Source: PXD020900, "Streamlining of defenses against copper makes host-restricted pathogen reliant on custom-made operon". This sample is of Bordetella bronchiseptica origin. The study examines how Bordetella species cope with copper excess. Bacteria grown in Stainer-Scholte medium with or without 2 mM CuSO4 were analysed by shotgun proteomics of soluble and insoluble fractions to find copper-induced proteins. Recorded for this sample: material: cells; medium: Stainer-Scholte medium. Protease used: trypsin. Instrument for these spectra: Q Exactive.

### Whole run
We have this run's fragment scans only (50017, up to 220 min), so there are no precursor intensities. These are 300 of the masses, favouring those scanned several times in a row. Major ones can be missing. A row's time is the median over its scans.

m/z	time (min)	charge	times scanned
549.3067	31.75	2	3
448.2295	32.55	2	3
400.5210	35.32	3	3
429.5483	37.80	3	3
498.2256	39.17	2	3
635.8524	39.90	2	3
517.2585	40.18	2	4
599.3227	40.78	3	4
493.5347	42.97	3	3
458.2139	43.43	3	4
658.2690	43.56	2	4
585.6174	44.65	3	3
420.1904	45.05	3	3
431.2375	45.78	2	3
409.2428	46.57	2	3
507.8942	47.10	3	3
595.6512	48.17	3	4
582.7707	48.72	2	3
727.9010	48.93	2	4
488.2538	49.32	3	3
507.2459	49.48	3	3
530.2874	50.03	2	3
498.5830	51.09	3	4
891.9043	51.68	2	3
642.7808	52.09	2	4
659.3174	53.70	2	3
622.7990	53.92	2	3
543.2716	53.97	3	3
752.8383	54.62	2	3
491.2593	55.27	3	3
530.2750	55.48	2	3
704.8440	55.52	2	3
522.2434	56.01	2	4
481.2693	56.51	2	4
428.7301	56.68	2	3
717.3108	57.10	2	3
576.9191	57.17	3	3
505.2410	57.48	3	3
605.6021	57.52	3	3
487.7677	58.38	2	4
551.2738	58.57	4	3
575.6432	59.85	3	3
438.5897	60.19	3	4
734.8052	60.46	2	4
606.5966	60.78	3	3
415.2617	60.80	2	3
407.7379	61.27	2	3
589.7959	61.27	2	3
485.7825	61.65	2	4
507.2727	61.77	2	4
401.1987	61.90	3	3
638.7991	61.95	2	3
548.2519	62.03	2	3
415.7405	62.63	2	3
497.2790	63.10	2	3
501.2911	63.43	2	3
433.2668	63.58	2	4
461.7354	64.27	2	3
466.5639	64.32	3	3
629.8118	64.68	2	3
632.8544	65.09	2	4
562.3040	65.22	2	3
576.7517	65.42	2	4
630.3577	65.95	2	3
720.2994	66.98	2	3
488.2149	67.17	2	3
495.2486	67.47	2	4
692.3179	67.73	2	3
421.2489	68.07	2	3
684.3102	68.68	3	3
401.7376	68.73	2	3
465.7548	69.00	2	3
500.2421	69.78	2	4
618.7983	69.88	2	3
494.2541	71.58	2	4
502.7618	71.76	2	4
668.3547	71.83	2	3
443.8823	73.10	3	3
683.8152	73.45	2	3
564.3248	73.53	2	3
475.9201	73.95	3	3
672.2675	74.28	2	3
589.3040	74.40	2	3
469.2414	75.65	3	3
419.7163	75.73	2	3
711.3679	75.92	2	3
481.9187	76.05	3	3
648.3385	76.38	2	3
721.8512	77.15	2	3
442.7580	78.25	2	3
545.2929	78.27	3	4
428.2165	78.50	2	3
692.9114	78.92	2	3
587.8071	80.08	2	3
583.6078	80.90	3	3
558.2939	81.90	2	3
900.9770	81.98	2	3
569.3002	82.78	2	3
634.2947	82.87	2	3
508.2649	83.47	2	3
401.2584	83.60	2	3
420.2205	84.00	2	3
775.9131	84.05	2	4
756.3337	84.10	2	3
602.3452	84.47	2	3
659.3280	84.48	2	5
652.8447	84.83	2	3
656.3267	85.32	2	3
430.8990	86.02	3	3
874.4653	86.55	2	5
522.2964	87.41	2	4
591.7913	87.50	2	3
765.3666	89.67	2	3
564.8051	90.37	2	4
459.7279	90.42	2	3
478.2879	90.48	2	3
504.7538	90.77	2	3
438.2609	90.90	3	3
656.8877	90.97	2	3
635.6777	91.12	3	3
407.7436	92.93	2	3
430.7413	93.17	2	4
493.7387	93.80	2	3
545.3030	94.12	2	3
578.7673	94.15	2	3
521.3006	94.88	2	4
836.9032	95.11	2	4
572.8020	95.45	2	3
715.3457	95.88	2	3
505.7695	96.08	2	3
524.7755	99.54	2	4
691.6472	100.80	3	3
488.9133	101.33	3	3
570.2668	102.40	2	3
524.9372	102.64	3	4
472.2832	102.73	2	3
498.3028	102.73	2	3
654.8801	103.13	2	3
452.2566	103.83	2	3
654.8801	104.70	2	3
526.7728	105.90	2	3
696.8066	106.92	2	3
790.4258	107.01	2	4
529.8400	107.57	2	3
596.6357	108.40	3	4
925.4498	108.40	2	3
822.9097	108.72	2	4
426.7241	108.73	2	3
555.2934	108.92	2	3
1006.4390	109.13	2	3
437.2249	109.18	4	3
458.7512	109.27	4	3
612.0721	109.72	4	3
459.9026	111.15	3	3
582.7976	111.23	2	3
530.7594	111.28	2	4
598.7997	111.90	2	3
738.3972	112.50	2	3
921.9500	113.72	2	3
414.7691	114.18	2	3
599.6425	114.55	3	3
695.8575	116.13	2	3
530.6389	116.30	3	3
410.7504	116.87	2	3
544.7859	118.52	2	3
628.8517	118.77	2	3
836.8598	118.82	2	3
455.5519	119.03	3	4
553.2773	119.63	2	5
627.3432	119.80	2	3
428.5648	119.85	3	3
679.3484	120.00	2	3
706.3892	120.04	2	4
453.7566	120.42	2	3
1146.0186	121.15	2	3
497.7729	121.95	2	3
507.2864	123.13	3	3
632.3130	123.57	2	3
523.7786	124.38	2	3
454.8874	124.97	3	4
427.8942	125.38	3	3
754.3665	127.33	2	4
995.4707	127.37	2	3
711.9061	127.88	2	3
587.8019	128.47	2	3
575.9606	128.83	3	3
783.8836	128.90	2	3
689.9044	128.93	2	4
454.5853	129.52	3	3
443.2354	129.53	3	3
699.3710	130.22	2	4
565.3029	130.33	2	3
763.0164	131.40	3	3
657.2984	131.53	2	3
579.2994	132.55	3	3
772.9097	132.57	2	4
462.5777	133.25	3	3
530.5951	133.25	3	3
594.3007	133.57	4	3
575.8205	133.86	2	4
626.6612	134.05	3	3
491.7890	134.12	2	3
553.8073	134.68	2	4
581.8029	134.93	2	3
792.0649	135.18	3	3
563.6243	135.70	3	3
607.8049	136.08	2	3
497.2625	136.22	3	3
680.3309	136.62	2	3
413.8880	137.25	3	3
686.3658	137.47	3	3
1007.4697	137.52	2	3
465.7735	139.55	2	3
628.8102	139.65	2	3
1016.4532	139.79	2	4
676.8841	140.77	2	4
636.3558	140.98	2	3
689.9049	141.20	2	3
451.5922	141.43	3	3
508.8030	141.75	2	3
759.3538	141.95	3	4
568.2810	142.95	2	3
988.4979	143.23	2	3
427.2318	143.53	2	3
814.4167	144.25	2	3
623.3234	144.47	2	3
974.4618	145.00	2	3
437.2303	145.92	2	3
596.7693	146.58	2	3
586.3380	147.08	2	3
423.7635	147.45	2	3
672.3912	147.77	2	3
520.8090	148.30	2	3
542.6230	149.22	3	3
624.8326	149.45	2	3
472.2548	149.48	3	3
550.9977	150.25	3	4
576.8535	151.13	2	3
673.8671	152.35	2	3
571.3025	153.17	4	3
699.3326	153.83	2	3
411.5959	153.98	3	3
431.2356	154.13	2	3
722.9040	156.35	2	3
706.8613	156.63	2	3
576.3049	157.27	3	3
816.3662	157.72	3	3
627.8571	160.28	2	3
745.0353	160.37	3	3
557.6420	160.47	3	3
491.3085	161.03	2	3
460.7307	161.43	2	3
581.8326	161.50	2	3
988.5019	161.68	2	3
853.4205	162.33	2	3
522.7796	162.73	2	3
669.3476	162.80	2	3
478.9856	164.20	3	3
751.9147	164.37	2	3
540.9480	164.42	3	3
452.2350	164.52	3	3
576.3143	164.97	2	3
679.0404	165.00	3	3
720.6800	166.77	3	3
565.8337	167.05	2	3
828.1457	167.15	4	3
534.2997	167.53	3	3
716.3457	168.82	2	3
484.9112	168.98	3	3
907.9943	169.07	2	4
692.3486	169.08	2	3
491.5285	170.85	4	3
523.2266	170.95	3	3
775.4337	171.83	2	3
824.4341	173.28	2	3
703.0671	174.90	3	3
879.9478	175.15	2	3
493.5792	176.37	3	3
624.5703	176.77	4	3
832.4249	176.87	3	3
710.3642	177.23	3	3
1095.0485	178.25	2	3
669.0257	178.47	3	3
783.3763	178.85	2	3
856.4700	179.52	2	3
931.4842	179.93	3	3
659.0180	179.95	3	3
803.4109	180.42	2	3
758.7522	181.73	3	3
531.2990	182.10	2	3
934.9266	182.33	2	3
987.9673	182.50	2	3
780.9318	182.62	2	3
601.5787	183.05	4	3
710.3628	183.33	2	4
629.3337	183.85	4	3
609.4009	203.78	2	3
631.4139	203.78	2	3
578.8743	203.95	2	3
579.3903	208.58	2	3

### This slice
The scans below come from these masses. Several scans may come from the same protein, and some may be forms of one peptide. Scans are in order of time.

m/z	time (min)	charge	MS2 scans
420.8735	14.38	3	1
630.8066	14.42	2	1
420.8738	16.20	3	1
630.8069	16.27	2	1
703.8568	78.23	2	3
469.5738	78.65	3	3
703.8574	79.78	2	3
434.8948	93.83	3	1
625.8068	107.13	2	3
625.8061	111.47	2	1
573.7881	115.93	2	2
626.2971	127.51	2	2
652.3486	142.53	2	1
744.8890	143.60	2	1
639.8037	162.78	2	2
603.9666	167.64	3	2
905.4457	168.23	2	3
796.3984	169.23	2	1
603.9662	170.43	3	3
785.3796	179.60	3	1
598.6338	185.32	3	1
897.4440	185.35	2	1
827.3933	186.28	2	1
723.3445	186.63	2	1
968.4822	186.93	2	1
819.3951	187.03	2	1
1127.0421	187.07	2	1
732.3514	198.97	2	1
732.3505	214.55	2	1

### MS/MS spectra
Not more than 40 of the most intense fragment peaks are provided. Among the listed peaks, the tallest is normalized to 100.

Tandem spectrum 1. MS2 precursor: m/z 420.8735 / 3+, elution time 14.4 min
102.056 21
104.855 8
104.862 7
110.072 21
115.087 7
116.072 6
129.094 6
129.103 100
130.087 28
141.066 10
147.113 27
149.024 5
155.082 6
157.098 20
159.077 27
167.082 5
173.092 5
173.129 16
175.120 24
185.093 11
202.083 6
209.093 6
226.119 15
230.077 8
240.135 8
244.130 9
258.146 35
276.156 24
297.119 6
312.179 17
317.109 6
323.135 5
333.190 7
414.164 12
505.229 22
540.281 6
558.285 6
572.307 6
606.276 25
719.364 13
Assignment: PSNDKLTGGDEK
Match confidence: 0.99
Other possibilities: -
Ions assigned: y1-H2O 129.10 | y2-H2O 258.15 | y1-NH3 130.09 | y1 147.11 | y6 606.28 | y2 276.16 | y5 505.23 | E immonium 102.06 | a2 157.10 | y7 719.36 | b4 414.16 | b2 185.09 | int(GGD) 230.08 | int(SND) 317.11 | b2-H2O 167.08

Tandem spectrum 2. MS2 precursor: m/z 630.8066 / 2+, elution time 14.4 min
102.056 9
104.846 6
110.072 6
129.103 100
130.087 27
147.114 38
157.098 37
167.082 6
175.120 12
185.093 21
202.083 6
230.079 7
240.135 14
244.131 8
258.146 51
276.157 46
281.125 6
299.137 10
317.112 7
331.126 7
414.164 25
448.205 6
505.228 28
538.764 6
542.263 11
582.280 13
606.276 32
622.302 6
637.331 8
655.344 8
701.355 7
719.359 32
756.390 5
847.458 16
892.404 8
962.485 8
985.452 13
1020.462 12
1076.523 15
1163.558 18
Same neutral mass as scan 1, at another charge and at about the same time. Shared peaks include that scan's b2, b4, y1, y2, y5, y6 and y7.
Assignment: PSNDKLTGGDEK
Match confidence: 0.99
Other possibilities: -
Ions assigned: y1-H2O 129.10 | y2-H2O 258.15 | y2 276.16 | y1 147.11 | a2 157.10 | y6 606.28 | y7 719.36 | y5 505.23 | y1-NH3 130.09 | b4 414.16 | b2 185.09 | y11 1163.56 | y8 847.46 | y10 1076.52 | y11(2+) 582.28 | b5 542.26 | b3 299.14 | E immonium 102.06 | int(DK) 244.13 | b6 655.34 | y9 962.49 | b6-H2O 637.33 | int(TGGD) 331.13 | y7-H2O 701.36 | int(SND) 317.11 | int(ND) 230.08 | int(SN) 202.08 | b3-H2O 281.13 | y10(2+) 538.76 | p-NH3(2+) 622.30 | y4 448.21 | b2-H2O 167.08 | b7 756.39

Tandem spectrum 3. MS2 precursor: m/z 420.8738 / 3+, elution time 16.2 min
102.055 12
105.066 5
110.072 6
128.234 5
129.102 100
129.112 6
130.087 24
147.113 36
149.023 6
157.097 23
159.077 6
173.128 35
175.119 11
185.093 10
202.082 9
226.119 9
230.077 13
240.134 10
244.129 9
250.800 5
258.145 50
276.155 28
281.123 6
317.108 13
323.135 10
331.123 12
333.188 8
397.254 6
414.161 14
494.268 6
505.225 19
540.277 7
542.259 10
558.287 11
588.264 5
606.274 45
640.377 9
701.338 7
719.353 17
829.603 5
The same precursor as scan 1, but 2 min later. Recurring here: scan 1's b2, b4, y1, y2, y5, y6 and y7.
Assignment: PSNDKLTGGDEK
Match confidence: 0.99
Other possibilities: -
Ions assigned: y1-H2O 129.10 | y2-H2O 258.15 | y6 606.27 | y1 147.11 | y2 276.16 | y1-NH3 130.09 | a2 157.10 | y5 505.23 | y7 719.35 | b4 414.16 | int(ND) 230.08 | int(SND) 317.11 | E immonium 102.06 | int(TGGD) 331.12 | b5 542.26 | b2 185.09 | int(SN) 202.08 | int(DK) 244.13 | y7-H2O 701.34 | b3-H2O 281.12 | int(TG) 159.08 | y6-H2O 588.26

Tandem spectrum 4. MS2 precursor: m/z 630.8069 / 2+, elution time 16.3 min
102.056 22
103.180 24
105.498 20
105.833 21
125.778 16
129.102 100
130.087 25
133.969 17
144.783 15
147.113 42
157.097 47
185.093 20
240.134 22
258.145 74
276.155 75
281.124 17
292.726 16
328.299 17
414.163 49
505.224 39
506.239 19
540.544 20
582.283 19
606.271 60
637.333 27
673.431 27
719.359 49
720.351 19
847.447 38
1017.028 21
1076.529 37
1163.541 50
The same neutral mass as scan 3, in a different charge state and at about the same time. Recurring here: that scan's b2, b4, y1, y2, y5, y6 and y7.
Assignment: PSNDKLTGGDEK
Match confidence: 0.99
Other possibilities: -
Ions assigned: y1-H2O 129.10 | y2 276.16 | y2-H2O 258.15 | y6 606.27 | y11 1163.54 | b4 414.16 | y7 719.36 | a2 157.10 | y1 147.11 | y5 505.22 | y8 847.45 | y10 1076.53 | b6-H2O 637.33 | y1-NH3 130.09 | E immonium 102.06 | b2 185.09 | y11(2+) 582.28 | b3-H2O 281.12

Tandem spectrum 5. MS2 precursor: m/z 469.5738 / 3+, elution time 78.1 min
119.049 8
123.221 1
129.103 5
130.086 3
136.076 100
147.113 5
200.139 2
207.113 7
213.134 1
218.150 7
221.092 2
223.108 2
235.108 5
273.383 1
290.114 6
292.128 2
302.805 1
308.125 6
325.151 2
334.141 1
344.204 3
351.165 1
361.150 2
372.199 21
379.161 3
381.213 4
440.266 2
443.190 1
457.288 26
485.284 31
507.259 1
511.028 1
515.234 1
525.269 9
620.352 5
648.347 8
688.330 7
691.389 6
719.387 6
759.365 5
Assignment: RTNLYAYGSYAK
Match confidence: 0.99
Other possibilities: -
Ions assigned: Y immonium 136.08 | b4 485.28 | a4 457.29 | b3 372.20 | y5 525.27 | b5 648.35 | y6 688.33 | int(YA-CO) 207.11 | y2 218.15 | a6 691.39 | int(YGS-H2O) 290.11 | int(YGS) 308.13 | b6 719.39 | y7 759.37 | y1-H2O 129.10 | y1 147.11 | a5 620.35 | int(YA) 235.11 | y3 381.21 | a3 344.20 | int(AYGS) 379.16 | y1-NH3 130.09 | int(YG) 221.09 | int(AYG) 292.13 | y2-H2O 200.14 | y5-H2O 507.26

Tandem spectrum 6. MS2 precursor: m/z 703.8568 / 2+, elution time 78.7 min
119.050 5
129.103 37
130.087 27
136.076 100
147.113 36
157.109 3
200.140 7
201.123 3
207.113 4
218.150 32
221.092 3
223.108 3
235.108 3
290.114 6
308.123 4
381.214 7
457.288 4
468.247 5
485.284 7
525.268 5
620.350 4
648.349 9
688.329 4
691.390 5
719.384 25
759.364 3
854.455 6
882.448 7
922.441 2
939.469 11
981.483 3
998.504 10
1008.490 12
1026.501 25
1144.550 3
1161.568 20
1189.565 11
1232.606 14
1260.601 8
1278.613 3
The same neutral mass as scan 5, at another charge. Recurring here: that scan's b5, b6, y1, y2, y3, y5, y6 and y7.
Assignment: RTNLYAYGSYAK
Match confidence: 0.99
Other possibilities: -
Ions assigned: Y immonium 136.08 | y1-H2O 129.10 | y1 147.11 | y2 218.15 | y1-NH3 130.09 | b9 1026.50 | b6 719.38 | a10 1161.57 | y11-H2O 1232.61 | b9-H2O 1008.49 | b10 1189.57 | b8 939.47 | a9 998.50 | b5 648.35 | b11 1260.60 | y3 381.21 | y2-H2O 200.14 | b7 882.45 | b4 485.28 | int(YGS-H2O) 290.11 | a7 854.46 | y5 525.27 | y4 468.25 | a6 691.39 | int(YGS) 308.12 | a4 457.29 | y6 688.33 | int(YA-CO) 207.11 | a5 620.35 | y7 759.36 | int(YA) 235.11 | y2-NH3 201.12 | int(YG) 221.09

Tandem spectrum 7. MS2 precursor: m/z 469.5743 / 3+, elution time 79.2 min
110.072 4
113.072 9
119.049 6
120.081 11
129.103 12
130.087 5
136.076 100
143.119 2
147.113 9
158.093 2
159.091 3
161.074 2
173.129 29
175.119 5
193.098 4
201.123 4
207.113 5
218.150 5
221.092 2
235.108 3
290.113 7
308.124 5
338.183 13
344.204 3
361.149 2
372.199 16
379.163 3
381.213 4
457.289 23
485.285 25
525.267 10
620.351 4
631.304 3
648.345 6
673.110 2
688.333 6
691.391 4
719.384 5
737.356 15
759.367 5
Same precursor as scan 5. Shared peaks include that scan's b5, b6, y1, y2, y3, y5, y6 and y7.
Assignment: RTNLYAYGSYAK
Match confidence: 0.99
Other possibilities: -
Ions assigned: Y immonium 136.08 | b4 485.29 | a4 457.29 | b3 372.20 | y1-H2O 129.10 | y5 525.27 | y1 147.11 | int(YGS-H2O) 290.11 | y6 688.33 | b5 648.35 | int(YA-CO) 207.11 | y7 759.37 | y1-NH3 130.09 | int(YGS) 308.12 | b6 719.38 | y2 218.15 | y2-NH3 201.12 | y3 381.21 | a6 691.39 | int(YG-CO) 193.10 | a5 620.35 | int(AYGS) 379.16 | int(YA) 235.11 | a3 344.20 | int(YG) 221.09

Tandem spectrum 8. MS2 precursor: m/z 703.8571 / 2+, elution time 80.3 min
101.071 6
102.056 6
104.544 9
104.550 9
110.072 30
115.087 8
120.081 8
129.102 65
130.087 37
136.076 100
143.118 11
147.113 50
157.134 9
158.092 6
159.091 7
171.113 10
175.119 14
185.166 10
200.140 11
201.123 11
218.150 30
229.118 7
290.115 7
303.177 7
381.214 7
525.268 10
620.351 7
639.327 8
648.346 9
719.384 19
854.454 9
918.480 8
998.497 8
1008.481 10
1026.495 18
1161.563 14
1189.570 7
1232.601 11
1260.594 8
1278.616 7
The same neutral mass as scan 5, in a different charge state, but 2 min later. Shared peaks include scan 5's b5, b6, y1, y2, y3 and y5.
Assignment: RTNLYAYGSYAK
Match confidence: 0.99
Other possibilities: -
Ions assigned: Y immonium 136.08 | y1-H2O 129.10 | y1 147.11 | y1-NH3 130.09 | y2 218.15 | b6 719.38 | b9 1026.50 | a10 1161.56 | y11-H2O 1232.60 | y2-H2O 200.14 | y2-NH3 201.12 | y5 525.27 | b9-H2O 1008.48 | b5 648.35 | b11 1260.59 | b10 1189.57 | y3 381.21 | a5 620.35

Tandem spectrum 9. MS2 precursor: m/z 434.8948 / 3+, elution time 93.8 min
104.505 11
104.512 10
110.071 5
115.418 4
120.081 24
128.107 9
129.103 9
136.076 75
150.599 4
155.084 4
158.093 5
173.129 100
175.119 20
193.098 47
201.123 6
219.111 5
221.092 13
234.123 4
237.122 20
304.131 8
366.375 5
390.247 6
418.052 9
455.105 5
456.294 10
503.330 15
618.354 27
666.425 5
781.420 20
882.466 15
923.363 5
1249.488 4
Assignment: SLGYTYDLSKR
Match confidence: 0.99
Other possibilities: -
Ions assigned: a2 173.13 | Y immonium 136.08 | int(GY-CO) 193.10 | y5 618.35 | y1 175.12 | y6 781.42 | y7 882.47 | y4 503.33 | int(GY) 221.09 | b2 201.12 | y3 390.25 | y1-NH3 158.09

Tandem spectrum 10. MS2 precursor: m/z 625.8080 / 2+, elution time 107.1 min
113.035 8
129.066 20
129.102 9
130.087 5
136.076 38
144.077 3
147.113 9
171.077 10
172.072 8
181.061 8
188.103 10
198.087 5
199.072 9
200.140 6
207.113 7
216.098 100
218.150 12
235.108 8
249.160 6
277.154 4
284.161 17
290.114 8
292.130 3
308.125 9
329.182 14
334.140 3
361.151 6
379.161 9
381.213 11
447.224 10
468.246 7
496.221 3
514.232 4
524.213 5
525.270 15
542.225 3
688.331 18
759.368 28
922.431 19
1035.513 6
Relative to scan 6, this peptide measures about 156.10 Da lighter. Shared peaks include that scan's y1, y2, y3, y4, y5, y6 and y7. Moved by the same mass: scan 6's b4 to 329.18 (b3 here).
Assignment: TNLYAYGSYAK
Match confidence: 0.99
Other possibilities: -
Ions assigned: b2 216.10 | Y immonium 136.08 | y7 759.37 | y8 922.43 | y6 688.33 | y5 525.27 | b3 329.18 | y2 218.15 | y3 381.21 | a2 188.10 | y1 147.11 | int(AYGS) 379.16 | y1-H2O 129.10 | int(YGS) 308.13 | b2-NH3 199.07 | int(YA) 235.11 | int(YGS-H2O) 290.11 | y4 468.25 | int(YA-CO) 207.11 | y9 1035.51 | y2-H2O 200.14 | int(LY-CO) 249.16 | y1-NH3 130.09 | b2-H2O 198.09 | int(LY) 277.15 | int(AYG) 292.13

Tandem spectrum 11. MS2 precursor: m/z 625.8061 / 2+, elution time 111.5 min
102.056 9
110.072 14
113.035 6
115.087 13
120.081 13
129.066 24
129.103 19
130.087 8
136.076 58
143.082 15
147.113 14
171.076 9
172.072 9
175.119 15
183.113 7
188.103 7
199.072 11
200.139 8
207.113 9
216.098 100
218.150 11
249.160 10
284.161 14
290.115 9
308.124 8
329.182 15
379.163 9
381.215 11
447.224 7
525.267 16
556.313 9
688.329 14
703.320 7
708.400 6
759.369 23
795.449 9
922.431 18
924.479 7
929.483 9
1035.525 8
The same precursor as scan 10, but 4 min later. Shared peaks include scan 10's y1, y2, y3, y5, y6, y7, y8 and y9.
Assignment: TNLYAYGSYAK
Match confidence: 0.99
Other possibilities: -
Ions assigned: b2 216.10 | Y immonium 136.08 | y7 759.37 | y1-H2O 129.10 | y8 922.43 | y5 525.27 | b3 329.18 | y6 688.33 | y1 147.11 | y2 218.15 | y3 381.22 | b2-NH3 199.07 | int(YGS-H2O) 290.12 | int(AYGS) 379.16 | y2-H2O 200.14 | y9 1035.53 | y1-NH3 130.09 | int(YGS) 308.12 | a2 188.10

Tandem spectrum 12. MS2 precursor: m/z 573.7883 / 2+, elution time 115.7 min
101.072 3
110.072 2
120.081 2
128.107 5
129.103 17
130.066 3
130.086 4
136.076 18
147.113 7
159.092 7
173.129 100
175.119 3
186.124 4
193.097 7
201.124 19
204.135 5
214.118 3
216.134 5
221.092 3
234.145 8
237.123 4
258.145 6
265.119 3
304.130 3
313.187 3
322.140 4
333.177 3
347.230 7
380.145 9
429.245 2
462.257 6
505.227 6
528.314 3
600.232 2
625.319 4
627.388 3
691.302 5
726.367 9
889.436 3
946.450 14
Compared with scan 9, the neutral mass is about 156.10 Da lighter. The peaks in common include that scan's b2. Moved by the same mass: that scan's y3 to 234.15 (y2 here), y4 to 347.23 (y3 here), y5 to 462.26 (y4 here), y6 to 625.32 (y5 here), y7 to 726.37 (y6 here).
Assignment: SLGYTYDLSK
Match confidence: 0.99
Other possibilities: -
Ions assigned: a2 173.13 | b2 201.12 | Y immonium 136.08 | y1-H2O 129.10 | y8 946.45 | y6 726.37 | int(TYD) 380.15 | y2 234.15 | int(GY-CO) 193.10 | y1 147.11 | y3 347.23 | b3 258.15 | y4 462.26 | y2-H2O 216.13 | int(GYT) 322.14 | y1-NH3 130.09 | int(YT-CO) 237.12 | y5 625.32 | int(GY) 221.09 | y7 889.44 | int(YT) 265.12 | int(GYT-H2O) 304.13

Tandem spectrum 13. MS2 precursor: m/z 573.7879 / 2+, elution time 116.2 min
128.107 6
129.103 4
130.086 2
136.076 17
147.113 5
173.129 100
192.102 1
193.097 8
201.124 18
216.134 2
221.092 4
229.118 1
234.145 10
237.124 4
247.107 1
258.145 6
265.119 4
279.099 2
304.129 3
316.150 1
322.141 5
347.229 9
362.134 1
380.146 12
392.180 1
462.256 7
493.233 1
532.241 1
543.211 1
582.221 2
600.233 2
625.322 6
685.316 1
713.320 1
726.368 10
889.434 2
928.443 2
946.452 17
Same precursor as scan 12. The peaks in common include that scan's y1, y2, y3, y4, y5, y6, y7 and y8.
Assignment: SLGYTYDLSK
Match confidence: 0.99
Other possibilities: -
Ions assigned: a2 173.13 | b2 201.12 | y8 946.45 | Y immonium 136.08 | int(TYD) 380.15 | y2 234.15 | y6 726.37 | y3 347.23 | int(GY-CO) 193.10 | y4 462.26 | y5 625.32 | b3 258.15 | y1 147.11 | int(GYT) 322.14 | int(YT) 265.12 | y1-H2O 129.10 | int(YT-CO) 237.12 | int(GY) 221.09 | int(GYT-H2O) 304.13 | y1-NH3 130.09 | y2-H2O 216.13 | y7 889.43 | y8-H2O 928.44 | int(YD) 279.10 | int(YTYD) 543.21 | int(TYD-H2O) 362.13 | int(DLS) 316.15 | b6 685.32 | int(TYDL) 493.23 | int(YT-H2O) 247.11 | int(YDL) 392.18 | int(DL) 229.12

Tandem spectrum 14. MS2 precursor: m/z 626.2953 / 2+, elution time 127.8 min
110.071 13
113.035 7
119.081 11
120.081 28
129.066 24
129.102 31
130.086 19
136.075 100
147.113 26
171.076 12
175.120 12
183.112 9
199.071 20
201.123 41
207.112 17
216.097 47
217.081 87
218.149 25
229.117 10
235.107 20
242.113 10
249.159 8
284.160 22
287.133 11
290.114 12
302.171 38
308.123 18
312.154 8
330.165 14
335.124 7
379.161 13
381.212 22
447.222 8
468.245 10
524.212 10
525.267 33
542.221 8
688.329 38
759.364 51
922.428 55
Relative to scan 10, this peptide measures about 0.97 Da heavier. Recurring here: that scan's y1, y2, y3, y4, y5, y6, y7 and y8. Moved by the same mass: that scan's b3 to 330.17.
Assignment: TN[Deamidated]LYAYGSYAK
Match confidence: 0.98
Other possibilities: -
Ions assigned: Y immonium 136.08 | b2 217.08 | y8 922.43 | y7 759.36 | y2-NH3 201.12 | y6 688.33 | a3 302.17 | y5 525.27 | y1-H2O 129.10 | y1 147.11 | y2 218.15 | y3 381.21 | int(YA) 235.11 | b2-H2O 199.07 | y1-NH3 130.09 | int(YGS) 308.12 | int(YA-CO) 207.11 | b3 330.17 | int(AYGS) 379.16 | int(YGS-H2O) 290.11 | int(N[Deamidated]L) 229.12 | y4 468.25 | b3-H2O 312.15

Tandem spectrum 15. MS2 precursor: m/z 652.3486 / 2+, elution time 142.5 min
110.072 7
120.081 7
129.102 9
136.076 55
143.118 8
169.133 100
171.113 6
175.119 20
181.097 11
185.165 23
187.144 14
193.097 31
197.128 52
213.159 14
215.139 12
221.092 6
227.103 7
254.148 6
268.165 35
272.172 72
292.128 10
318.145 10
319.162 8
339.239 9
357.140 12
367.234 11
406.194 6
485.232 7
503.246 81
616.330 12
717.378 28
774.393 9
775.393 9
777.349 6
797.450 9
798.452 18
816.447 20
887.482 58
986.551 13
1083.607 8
Assignment: GYPVAVTLPSGDK
Match confidence: 0.99
Other possibilities: -
Ions assigned: int(PV-CO) 169.13 | y5 503.25 | y9 887.48 | Y immonium 136.08 | int(PV) 197.13 | int(PVA) 268.17 | a2 193.10 | y7 717.38 | y8 816.45 | int(TL-CO) 187.14 | y10 986.55 | int(PSGD) 357.14 | int(TL) 215.14 | y6 616.33 | int(PVAV) 367.23 | b3 318.15 | y1-H2O 129.10 | y11 1083.61 | int(VA-CO) 143.12 | y3 319.16 | y5-H2O 485.23 | int(VA) 171.11 | y4 406.19 | b2 221.09

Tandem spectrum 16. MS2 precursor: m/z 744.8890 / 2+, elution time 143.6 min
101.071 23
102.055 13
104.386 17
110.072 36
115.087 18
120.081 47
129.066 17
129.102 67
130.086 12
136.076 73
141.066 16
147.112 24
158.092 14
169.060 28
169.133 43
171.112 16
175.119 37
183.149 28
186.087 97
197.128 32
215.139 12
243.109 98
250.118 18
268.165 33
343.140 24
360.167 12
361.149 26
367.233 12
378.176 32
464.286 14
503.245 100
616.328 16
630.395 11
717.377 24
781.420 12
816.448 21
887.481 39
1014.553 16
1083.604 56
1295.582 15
Relative to scan 15, the neutral mass is about 185.08 Da heavier. The peaks in common include that scan's y5, y6, y7, y8 and y9.
Assignment: GQGYPVAVTLPSGDK
Match confidence: 0.99
Other possibilities: -
Ions assigned: y5 503.25 | b3 243.11 | b2 186.09 | Y immonium 136.08 | y1-H2O 129.10 | int(PV-CO) 169.13 | y9 887.48 | int(PVA) 268.17 | int(PV) 197.13 | b2-NH3 169.06 | y7 717.38 | y1 147.11 | Q immonium 101.07 | y8 816.45 | int(VA) 171.11 | y6 616.33 | a2 158.09 | int(PVAV) 367.23 | int(TL) 215.14 | y1-NH3 130.09

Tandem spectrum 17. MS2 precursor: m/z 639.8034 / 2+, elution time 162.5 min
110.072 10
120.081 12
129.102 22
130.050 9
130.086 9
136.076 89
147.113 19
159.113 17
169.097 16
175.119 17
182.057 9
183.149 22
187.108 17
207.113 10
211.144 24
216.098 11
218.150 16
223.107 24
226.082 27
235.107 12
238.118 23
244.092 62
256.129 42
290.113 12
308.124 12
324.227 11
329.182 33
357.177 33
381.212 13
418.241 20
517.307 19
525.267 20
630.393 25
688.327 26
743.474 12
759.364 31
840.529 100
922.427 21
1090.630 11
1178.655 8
Compared with scan 10, this peptide measures about 27.99 Da heavier. The peaks in common include scan 10's y1, y2, y3, y5, y6, y7 and y8. Shifted by that mass: scan 10's b2 to 244.09, b3 to 357.18.
Assignment: [Formyl]-TNLYAYGSYAK
Match confidence: 0.90
Other possibilities: -
Ions assigned: Y immonium 136.08 | b2 244.09 | b3 357.18 | a3 329.18 | y7 759.36 | b2-H2O 226.08 | y6 688.33 | y1-H2O 129.10 | y8 922.43 | y5 525.27 | y1 147.11 | y2 218.15 | y3 381.21 | int(YGS-H2O) 290.11 | int(YGS) 308.12 | int(YA) 235.11 | a2 216.10 | int(YA-CO) 207.11 | y1-NH3 130.09 | b1 130.05

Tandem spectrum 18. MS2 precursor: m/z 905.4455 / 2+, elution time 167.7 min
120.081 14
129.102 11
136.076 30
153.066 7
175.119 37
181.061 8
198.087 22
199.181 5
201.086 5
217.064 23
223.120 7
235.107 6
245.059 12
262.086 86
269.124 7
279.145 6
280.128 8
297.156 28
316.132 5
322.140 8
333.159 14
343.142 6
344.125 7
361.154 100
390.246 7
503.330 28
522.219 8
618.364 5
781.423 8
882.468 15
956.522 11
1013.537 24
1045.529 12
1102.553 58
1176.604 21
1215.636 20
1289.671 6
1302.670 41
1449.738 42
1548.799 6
Against scan 9, the neutral mass is about 507.21 Da heavier. Recurring here: that scan's y1, y3, y4, y6 and y7.
Assignment: M[Oxidation]NVFSLGYTYDLSKR
Match confidence: 0.99
Other possibilities: -
Ions assigned: b3 361.15 | b2 262.09 | y9 1102.55 | y12 1449.74 | y11 1302.67 | y1 175.12 | Y immonium 136.08 | y4 503.33 | b3-CH4SO 297.16 | b2-CH4SO 198.09 | y10 1215.64 | y7 882.47 | a3 333.16 | F immonium 120.08 | y8 1045.53 | b2-NH3 245.06 | y6 781.42 | y3 390.25 | b3-NH3 344.13 | y13 1548.80 | int(FS) 235.11 | b3-H2O 343.14
Further peaks fit a co-eluting peptide: SAYAEIYGPTVVGGVGDR (2+), giving b3 322.14 | b5 522.22 | y10 956.52 | y11 1013.54 | y12 1176.60

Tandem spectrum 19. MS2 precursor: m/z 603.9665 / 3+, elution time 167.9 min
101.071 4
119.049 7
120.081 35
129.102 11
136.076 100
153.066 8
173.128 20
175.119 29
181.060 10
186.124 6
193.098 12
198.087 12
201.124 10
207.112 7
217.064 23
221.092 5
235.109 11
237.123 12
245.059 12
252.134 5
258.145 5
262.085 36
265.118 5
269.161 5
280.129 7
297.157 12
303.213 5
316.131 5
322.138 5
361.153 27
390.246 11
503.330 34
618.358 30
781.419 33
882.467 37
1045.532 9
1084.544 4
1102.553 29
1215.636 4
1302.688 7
The same neutral mass as scan 18, in a different charge state and at about the same time. The peaks in common include scan 18's y1, y3, y4, y6, y7, y8, y9 and y10.
Assignment: M[Oxidation]NVFSLGYTYDLSKR
Match confidence: 0.99
Other possibilities: -
Ions assigned: Y immonium 136.08 | y7 882.47 | b2 262.09 | F immonium 120.08 | y4 503.33 | y6 781.42 | y5 618.36 | y9 1102.55 | y1 175.12 | b3 361.15 | int(SL-CO) 173.13 | b3-CH4SO 297.16 | b2-NH3 245.06 | int(YT-CO) 237.12 | int(GY-CO) 193.10 | b2-CH4SO 198.09 | y3 390.25 | int(FS) 235.11 | int(SL) 201.12 | y8 1045.53 | int(FS-CO) 207.11 | int(SLG) 258.15 | y2 303.21 | int(GY) 221.09 | int(GYT) 322.14 | int(YT) 265.12 | y9-H2O 1084.54 | y10 1215.64

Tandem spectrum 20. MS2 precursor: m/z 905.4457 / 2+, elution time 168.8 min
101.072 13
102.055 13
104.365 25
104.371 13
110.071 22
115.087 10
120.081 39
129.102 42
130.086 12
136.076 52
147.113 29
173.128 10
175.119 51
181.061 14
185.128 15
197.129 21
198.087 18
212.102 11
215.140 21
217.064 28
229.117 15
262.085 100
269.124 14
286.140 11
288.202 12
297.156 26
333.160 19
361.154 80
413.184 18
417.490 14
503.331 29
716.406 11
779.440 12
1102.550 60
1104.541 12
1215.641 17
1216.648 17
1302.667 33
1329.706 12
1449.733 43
Same precursor as scan 18. Recurring here: scan 18's b2, b3, y1, y4, y9, y10, y11 and y12.
Assignment: M[Oxidation]NVFSLGYTYDLSKR
Match confidence: 0.99
Other possibilities: -
Ions assigned: b2 262.09 | b3 361.15 | y9 1102.55 | Y immonium 136.08 | y1 175.12 | y12 1449.73 | F immonium 120.08 | y11 1302.67 | y4 503.33 | b3-CH4SO 297.16 | a3 333.16 | b2-CH4SO 198.09 | y10 13C 1216.65 | y10 1215.64 | int(DL) 229.12

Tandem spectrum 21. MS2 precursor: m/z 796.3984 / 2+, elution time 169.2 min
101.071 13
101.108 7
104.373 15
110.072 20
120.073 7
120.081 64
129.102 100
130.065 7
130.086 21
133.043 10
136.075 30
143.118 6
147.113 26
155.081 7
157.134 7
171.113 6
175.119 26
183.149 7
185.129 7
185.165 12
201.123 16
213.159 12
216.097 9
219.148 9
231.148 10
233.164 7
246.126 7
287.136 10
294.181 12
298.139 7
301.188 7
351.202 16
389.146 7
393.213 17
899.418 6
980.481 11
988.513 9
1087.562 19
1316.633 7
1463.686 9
Assignment: KFGGFGVNTFADGFK
Match confidence: 0.90
Other possibilities: -
Ions assigned: y1-H2O 129.10 | F immonium 120.08 | y1 147.11 | y1-NH3 130.09 | y3 351.20 | y2 294.18 | y9-H2O 980.48 | y14 1463.69 | a1 101.11 | y13 1316.63 | y8 899.42

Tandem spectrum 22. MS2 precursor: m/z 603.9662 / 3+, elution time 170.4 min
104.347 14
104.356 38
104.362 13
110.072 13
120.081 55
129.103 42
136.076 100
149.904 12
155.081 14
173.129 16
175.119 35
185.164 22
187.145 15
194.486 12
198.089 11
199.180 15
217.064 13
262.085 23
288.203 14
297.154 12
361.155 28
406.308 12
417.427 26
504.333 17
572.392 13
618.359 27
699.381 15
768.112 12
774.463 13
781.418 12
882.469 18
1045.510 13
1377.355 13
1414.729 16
The same neutral mass as scan 20, in a different charge state, but 2 min later. The peaks in common include scan 20's b2, b3 and y1.
Assignment: M[Oxidation]NVFSLGYTYDLSKR
Match confidence: 0.99
Other possibilities: -
Ions assigned: Y immonium 136.08 | F immonium 120.08 | y1 175.12 | b3 361.16 | y5 618.36 | b2 262.09 | y7 882.47 | y8 1045.51 | y6 781.42 | b3-CH4SO 297.15

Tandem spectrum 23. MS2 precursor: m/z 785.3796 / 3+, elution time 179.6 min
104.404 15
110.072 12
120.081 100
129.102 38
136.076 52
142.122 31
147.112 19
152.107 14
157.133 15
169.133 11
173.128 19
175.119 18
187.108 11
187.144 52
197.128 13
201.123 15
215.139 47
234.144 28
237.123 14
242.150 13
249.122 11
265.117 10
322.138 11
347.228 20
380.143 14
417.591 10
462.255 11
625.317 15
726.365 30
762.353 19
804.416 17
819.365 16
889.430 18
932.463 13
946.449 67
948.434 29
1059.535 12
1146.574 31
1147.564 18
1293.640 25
Against scan 12, this peptide measures about 1207.55 Da heavier. The peaks in common include that scan's y1, y2, y3, y4, y5, y6, y7 and y8.
Assignment: LTGGDEKM[Oxidation]NVFSLGYTYDLSK
Match confidence: 0.99
Other possibilities: -
Ions assigned: F immonium 120.08 | y8 946.45 | Y immonium 136.08 | a2 187.14 | b2 215.14 | y1-H2O 129.10 | y10 1146.57 | y6 726.37 | y2 234.14 | y11 1293.64 | y3 347.23 | y1 147.11 | int(SL-CO) 173.13 | y7 889.43 | y5 625.32 | int(SL) 201.12 | int(YT-CO) 237.12 | int(TYD) 380.14 | b2-H2O 197.13 | y9 1059.54 | y4 462.26 | int(GYT) 322.14 | int(YT) 265.12

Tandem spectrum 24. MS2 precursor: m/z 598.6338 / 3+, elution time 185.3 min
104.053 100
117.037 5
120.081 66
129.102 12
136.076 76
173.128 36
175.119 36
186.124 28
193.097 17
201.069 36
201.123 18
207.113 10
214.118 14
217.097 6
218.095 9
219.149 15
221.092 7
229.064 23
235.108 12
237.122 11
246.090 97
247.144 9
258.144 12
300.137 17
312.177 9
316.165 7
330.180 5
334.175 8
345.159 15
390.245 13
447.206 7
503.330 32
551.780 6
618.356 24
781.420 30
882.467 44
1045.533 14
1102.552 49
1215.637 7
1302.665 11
Against scan 18, the neutral mass is about 16.00 Da lighter. Recurring here: scan 18's y3, y4, y6, y7, y8, y9, y10 and y11. Shifted by that mass: scan 18's b2 to 246.09, b3 to 345.16.
Assignment: MNVFSLGYTYDLSKR
Match confidence: 0.99
Other possibilities: -
Ions assigned: M immonium 104.05 | b2 246.09 | Y immonium 136.08 | F immonium 120.08 | y9 1102.55 | y7 882.47 | int(SL-CO) 173.13 | y1 175.12 | y4 503.33 | y6 781.42 | int(NV-CO) 186.12 | y5 618.36 | b2-NH3 229.06 | int(SL) 201.12 | int(GY-CO) 193.10 | int(VF-CO) 219.15 | b3 345.16 | y8 1045.53 | int(NV) 214.12 | y3 390.25 | int(SLG) 258.14 | int(FS) 235.11 | y11 1302.67 | int(FS-CO) 207.11 | int(VF) 247.14 | a2 218.10 | int(VFS) 334.18 | int(VFS-H2O) 316.17 | y10 1215.64 | int(GY) 221.09 | int(FS-H2O) 217.10 | y9(2+) 551.78

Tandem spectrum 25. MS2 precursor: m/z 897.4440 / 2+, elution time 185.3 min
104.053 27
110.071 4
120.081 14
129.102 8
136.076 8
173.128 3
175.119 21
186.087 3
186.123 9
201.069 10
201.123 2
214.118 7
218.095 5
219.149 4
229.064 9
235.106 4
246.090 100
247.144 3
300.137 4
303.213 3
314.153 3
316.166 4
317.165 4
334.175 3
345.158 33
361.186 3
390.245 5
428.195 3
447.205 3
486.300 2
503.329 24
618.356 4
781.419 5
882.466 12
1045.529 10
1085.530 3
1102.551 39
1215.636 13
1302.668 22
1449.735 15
Same neutral mass as scan 24, in a different charge state and at about the same time. Recurring here: that scan's y4, y5, y6, y7, y8, y9, y10 and y11.
Assignment: MNVFSLGYTYDLSKR
Match confidence: 0.99
Other possibilities: -
Ions assigned: b2 246.09 | y9 1102.55 | b3 345.16 | M immonium 104.05 | y4 503.33 | y11 1302.67 | y1 175.12 | y12 1449.74 | F immonium 120.08 | y10 1215.64 | y7 882.47 | y8 1045.53 | b2-NH3 229.06 | int(NV-CO) 186.12 | Y immonium 136.08 | int(NV) 214.12 | y6 781.42 | y3 390.25 | a2 218.10 | y5 618.36 | a3 317.17 | int(VF-CO) 219.15 | int(VFS-H2O) 316.17 | int(FS) 235.11 | int(VFS) 334.18 | int(VF) 247.14 | int(NVF) 361.19 | y2 303.21 | int(SL-CO) 173.13 | y9-NH3 1085.53 | int(SL) 201.12 | y4-NH3 486.30

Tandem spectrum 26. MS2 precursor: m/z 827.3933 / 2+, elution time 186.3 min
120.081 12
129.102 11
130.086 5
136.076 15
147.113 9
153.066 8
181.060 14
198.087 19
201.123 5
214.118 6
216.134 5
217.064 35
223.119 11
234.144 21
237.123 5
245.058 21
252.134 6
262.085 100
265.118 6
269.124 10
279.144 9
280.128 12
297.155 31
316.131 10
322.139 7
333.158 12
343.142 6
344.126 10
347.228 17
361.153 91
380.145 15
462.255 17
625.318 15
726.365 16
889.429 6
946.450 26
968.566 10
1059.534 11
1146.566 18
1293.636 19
Relative to scan 18, this peptide measures about 156.10 Da lighter. The peaks in common include scan 18's b2 and b3. Moved by the same mass: that scan's y3 to 234.14 (y2 here), y4 to 347.23 (y3 here), y6 to 625.32 (y5 here), y7 to 726.37 (y6 here), y8 to 889.43 (y7 here).
Assignment: M[Oxidation]NVFSLGYTYDLSK
Match confidence: 0.99
Other possibilities: -
Ions assigned: b2 262.09 | b3 361.15 | b3-CH4SO 297.16 | y8 946.45 | b2-NH3 245.06 | y2 234.14 | b2-CH4SO 198.09 | y11 1293.64 | y10 1146.57 | y4 462.26 | y3 347.23 | y6 726.37 | y5 625.32 | Y immonium 136.08 | int(TYD) 380.15 | a3 333.16 | F immonium 120.08 | y1-H2O 129.10 | y9 1059.53 | b3-NH3 344.13 | y1 147.11 | int(GYT) 322.14 | int(YT) 265.12 | b3-H2O 343.14 | y7 889.43 | int(NV) 214.12 | int(SL) 201.12 | y1-NH3 130.09 | int(YT-CO) 237.12 | y2-H2O 216.13

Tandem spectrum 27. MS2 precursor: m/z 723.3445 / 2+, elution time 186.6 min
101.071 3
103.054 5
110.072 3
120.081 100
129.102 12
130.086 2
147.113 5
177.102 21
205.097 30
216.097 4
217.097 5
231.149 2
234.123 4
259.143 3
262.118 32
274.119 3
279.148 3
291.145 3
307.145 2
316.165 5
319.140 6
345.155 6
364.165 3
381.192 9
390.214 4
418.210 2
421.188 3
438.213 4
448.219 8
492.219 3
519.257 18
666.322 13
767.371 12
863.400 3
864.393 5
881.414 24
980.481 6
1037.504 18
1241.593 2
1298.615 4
Assignment: FGGFGVNTFAD[Dehydrated]GFK
Match confidence: 0.80
Other possibilities: -
Ions assigned: F immonium 120.08 | b3 262.12 | b2 205.10 | y8 881.41 | a2 177.10 | y10 1037.50 | y5 519.26 | y6 666.32 | y1-H2O 129.10 | y7 767.37 | y4 448.22 | y9 980.48 | int(GGFG) 319.14 | y1 147.11 | y8-NH3 864.39 | a3 234.12 | int(NT) 216.10 | y13 1298.62 | y8-H2O 863.40 | y1-NH3 130.09 | y12 1241.59 | int(FGVN) 418.21

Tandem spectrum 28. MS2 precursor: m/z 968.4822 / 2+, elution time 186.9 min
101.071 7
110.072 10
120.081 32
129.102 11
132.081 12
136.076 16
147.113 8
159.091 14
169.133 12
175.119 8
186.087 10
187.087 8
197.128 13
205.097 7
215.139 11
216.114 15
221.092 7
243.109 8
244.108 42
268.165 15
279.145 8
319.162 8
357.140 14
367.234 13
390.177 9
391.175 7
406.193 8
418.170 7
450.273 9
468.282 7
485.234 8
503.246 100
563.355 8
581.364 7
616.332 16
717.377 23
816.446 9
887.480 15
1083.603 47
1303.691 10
Compared with scan 16, this peptide measures about 447.19 Da heavier. Recurring here: scan 16's y1, y5, y6, y7, y8 and y9.
Assignment: GWFGGQGYPVAVTLPSGDK
Match confidence: 0.99
Other possibilities: -
Ions assigned: y5 503.25 | y11 1083.60 | b2 244.11 | F immonium 120.08 | y7 717.38 | y6 616.33 | Y immonium 136.08 | int(PVA) 268.17 | a2 216.11 | y9 887.48 | W immonium 159.09 | int(PSGD) 357.14 | int(PVAV) 367.23 | int(PV) 197.13 | int(PV-CO) 169.13 | y1-H2O 129.10 | int(TL) 215.14 | y13 1303.69 | int(GQ) 186.09 | y8 816.45 | int(FGGQ) 390.18 | int(GGQ) 243.11 | y4 406.19 | y5-H2O 485.23 | y1 147.11 | y3 319.16 | Q immonium 101.07 | b3 391.18 | int(GY) 221.09 | int(PVAVT) 468.28 | int(FG) 205.10 | int(PVAVTL) 581.36

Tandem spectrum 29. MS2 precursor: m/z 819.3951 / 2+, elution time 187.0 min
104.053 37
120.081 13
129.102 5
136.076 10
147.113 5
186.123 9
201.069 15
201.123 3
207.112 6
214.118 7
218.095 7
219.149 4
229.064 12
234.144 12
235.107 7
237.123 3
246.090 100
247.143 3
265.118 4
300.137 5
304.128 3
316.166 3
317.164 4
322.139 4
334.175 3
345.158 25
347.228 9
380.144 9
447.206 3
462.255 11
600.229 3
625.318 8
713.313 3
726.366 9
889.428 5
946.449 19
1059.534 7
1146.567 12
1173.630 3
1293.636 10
Against scan 26, this peptide measures about 16.00 Da lighter. The peaks in common include scan 26's y4, y5, y6, y7, y8, y9, y10 and y11. Moved by the same mass: that scan's b2 to 246.09, b3 to 345.16.
Assignment: MNVFSLGYTYDLSK
Match confidence: 0.99
Other possibilities: -
Ions assigned: b2 246.09 | M immonium 104.05 | b3 345.16 | y8 946.45 | F immonium 120.08 | b2-NH3 229.06 | y10 1146.57 | y2 234.14 | y4 462.26 | y11 1293.64 | Y immonium 136.08 | y3 347.23 | y6 726.37 | int(TYD) 380.14 | int(NV-CO) 186.12 | y5 625.32 | int(FS) 235.11 | int(NV) 214.12 | a2 218.10 | y9 1059.53 | int(FS-CO) 207.11 | y7 889.43 | y1 147.11 | y1-H2O 129.10 | int(GYT) 322.14 | int(YT) 265.12 | int(VF-CO) 219.15 | a3 317.16 | int(VFS-H2O) 316.17 | int(SL) 201.12 | int(VFS) 334.18 | int(GYT-H2O) 304.13 | int(VF) 247.14 | int(YT-CO) 237.12

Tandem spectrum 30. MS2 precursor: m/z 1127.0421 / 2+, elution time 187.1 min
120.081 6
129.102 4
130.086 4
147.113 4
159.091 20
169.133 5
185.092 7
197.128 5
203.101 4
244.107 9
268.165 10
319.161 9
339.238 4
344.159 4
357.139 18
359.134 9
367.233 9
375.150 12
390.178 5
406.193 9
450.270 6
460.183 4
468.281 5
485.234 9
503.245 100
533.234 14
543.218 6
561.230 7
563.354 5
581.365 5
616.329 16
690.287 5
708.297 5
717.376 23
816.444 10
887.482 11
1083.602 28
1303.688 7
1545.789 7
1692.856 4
Relative to scan 28, this peptide measures about 317.12 Da heavier. The peaks in common include scan 28's y4, y5, y6, y7, y8, y9, y11 and y13. Shifted by that mass: scan 28's b2 to 561.23 (b5 here), b3 to 708.30 (b6 here).
Assignment: TTDGWFGGQGYPVAVTLPSGDK
Match confidence: 0.99
Other possibilities: -
Ions assigned: y5 503.25 | y11 1083.60 | y7 717.38 | W immonium 159.09 | b4-H2O 357.14 | y6 616.33 | a5 533.23 | b4 375.15 | y9 887.48 | y8 816.44 | int(PVA) 268.17 | int(PVAV) 367.23 | y4 406.19 | y3 319.16 | y5-H2O 485.23 | int(DGW) 359.13 | int(GW) 244.11 | b2-H2O 185.09 | b5 561.23 | y13 1303.69 | y16 1545.79 | b5-H2O 543.22 | F immonium 120.08 | int(PVAVT) 468.28 | b6 708.30 | int(FGGQ) 390.18 | int(PVAVTL) 581.37 | b6-H2O 690.29 | int(PV) 197.13 | int(PV-CO) 169.13 | y1-H2O 129.10 | y1-NH3 130.09 | b2 203.10 | y17 1692.86 | y1 147.11 | int(TDGW) 460.18

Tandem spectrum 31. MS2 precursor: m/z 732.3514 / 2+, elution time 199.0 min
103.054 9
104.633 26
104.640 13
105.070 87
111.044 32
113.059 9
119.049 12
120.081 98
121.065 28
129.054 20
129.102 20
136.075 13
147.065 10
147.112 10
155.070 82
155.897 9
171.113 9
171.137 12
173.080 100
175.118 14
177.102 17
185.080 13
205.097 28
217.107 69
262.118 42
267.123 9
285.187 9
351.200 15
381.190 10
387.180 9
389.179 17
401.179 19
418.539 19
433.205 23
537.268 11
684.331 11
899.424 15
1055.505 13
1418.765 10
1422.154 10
Compared with scan 21, the neutral mass is about 128.09 Da lighter. The peaks in common include scan 21's y1, y3 and y8.
Assignment: FGGFGVNTFADGFK
Match confidence: 0.99
Other possibilities: -
Ions assigned: F immonium 120.08 | b3 262.12 | b2 205.10 | y1-H2O 129.10 | a2 177.10 | y8 899.42 | y3 351.20 | y10 1055.51 | y6 684.33 | y5 537.27 | y1 147.11

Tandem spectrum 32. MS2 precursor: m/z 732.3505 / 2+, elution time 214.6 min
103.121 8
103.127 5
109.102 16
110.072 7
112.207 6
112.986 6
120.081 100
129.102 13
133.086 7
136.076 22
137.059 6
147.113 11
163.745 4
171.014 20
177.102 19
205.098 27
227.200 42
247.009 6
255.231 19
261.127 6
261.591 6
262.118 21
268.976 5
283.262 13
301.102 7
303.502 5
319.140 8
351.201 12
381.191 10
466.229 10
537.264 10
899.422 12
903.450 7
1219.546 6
Same precursor as scan 31, but 16 min later. The peaks in common include scan 31's b2, b3, y1, y3, y5 and y8.
Assignment: FGGFGVNTFADGFK
Match confidence: 0.99
Other possibilities: -
Ions assigned: F immonium 120.08 | b2 205.10 | b3 262.12 | a2 177.10 | y1-H2O 129.10 | y3 351.20 | y8 899.42 | y1 147.11 | y4 466.23 | y5 537.26 | int(GGFG) 319.14

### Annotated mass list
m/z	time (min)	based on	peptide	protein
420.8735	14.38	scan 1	PSNDKLTGGDEK	Outer membrane porin protein (A0A0H3LZ68)
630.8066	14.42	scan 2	PSNDKLTGGDEK	Outer membrane porin protein (A0A0H3LZ68)
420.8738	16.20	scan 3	PSNDKLTGGDEK	Outer membrane porin protein (A0A0H3LZ68)
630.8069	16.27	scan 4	PSNDKLTGGDEK	Outer membrane porin protein (A0A0H3LZ68)
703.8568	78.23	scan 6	RTNLYAYGSYAK	Outer membrane porin protein (A0A0H3LZ68)
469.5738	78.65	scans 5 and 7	RTNLYAYGSYAK	Outer membrane porin protein (A0A0H3LZ68)
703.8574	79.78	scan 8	RTNLYAYGSYAK	Outer membrane porin protein (A0A0H3LZ68)
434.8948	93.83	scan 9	SLGYTYDLSKR	Outer membrane porin protein (A0A0H3LZ68)
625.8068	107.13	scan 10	TNLYAYGSYAK	Outer membrane porin protein (A0A0H3LZ68)
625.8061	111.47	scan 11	TNLYAYGSYAK	Outer membrane porin protein (A0A0H3LZ68)
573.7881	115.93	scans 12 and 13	SLGYTYDLSK	Outer membrane porin protein (A0A0H3LZ68)
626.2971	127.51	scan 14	TN[Deamidated]LYAYGSYAK	Outer membrane porin protein (A0A0H3LZ68)
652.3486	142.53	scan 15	GYPVAVTLPSGDK	Outer membrane porin protein (A0A0H3LZ68)
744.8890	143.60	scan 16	GQGYPVAVTLPSGDK	Outer membrane porin protein (A0A0H3LZ68)
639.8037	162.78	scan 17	[Formyl]-TNLYAYGSYAK	Outer membrane porin protein (A0A0H3LZ68)
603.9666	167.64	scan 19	M[Oxidation]NVFSLGYTYDLSKR	Outer membrane porin protein (A0A0H3LZ68)
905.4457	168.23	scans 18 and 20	M[Oxidation]NVFSLGYTYDLSKR	Outer membrane porin protein (A0A0H3LZ68)
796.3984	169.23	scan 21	KFGGFGVNTFADGFK	Outer membrane porin protein (A0A0H3LZ68)
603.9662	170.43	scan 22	M[Oxidation]NVFSLGYTYDLSKR	Outer membrane porin protein (A0A0H3LZ68)
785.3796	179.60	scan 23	LTGGDEKM[Oxidation]NVFSLGYTYDLSK	Outer membrane porin protein (A0A0H3LZ68)
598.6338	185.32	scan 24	MNVFSLGYTYDLSKR	Outer membrane porin protein (A0A0H3LZ68)
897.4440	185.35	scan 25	MNVFSLGYTYDLSKR	Outer membrane porin protein (A0A0H3LZ68)
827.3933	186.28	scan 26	M[Oxidation]NVFSLGYTYDLSK	Outer membrane porin protein (A0A0H3LZ68)
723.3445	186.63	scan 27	FGGFGVNTFAD[Dehydrated]GFK (uncertain)	Outer membrane porin protein (A0A0H3LZ68), if the peptide is right
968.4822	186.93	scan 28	GWFGGQGYPVAVTLPSGDK	Outer membrane porin protein (A0A0H3LZ68)
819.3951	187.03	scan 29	MNVFSLGYTYDLSK	Outer membrane porin protein (A0A0H3LZ68)
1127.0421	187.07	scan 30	TTDGWFGGQGYPVAVTLPSGDK	Outer membrane porin protein (A0A0H3LZ68)
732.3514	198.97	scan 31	FGGFGVNTFADGFK	Outer membrane porin protein (A0A0H3LZ68)
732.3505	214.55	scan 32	FGGFGVNTFADGFK	Outer membrane porin protein (A0A0H3LZ68)

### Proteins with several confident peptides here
- Scans 1, 2, 3, 4, 5, 6, 7, 8, 9, 10, 11, 12, 13, 14, 15, 16, 17, 18, 19, 20, 21, 22, 23, 24, 25, 26, 28, 29, 30, 31 and 32: 14 peptides of Outer membrane porin protein (BB3842, A0A0H3LZ68). These scans cover residues 268-303 and 330-367 of its 388 residues. Scan 27 may belong here too.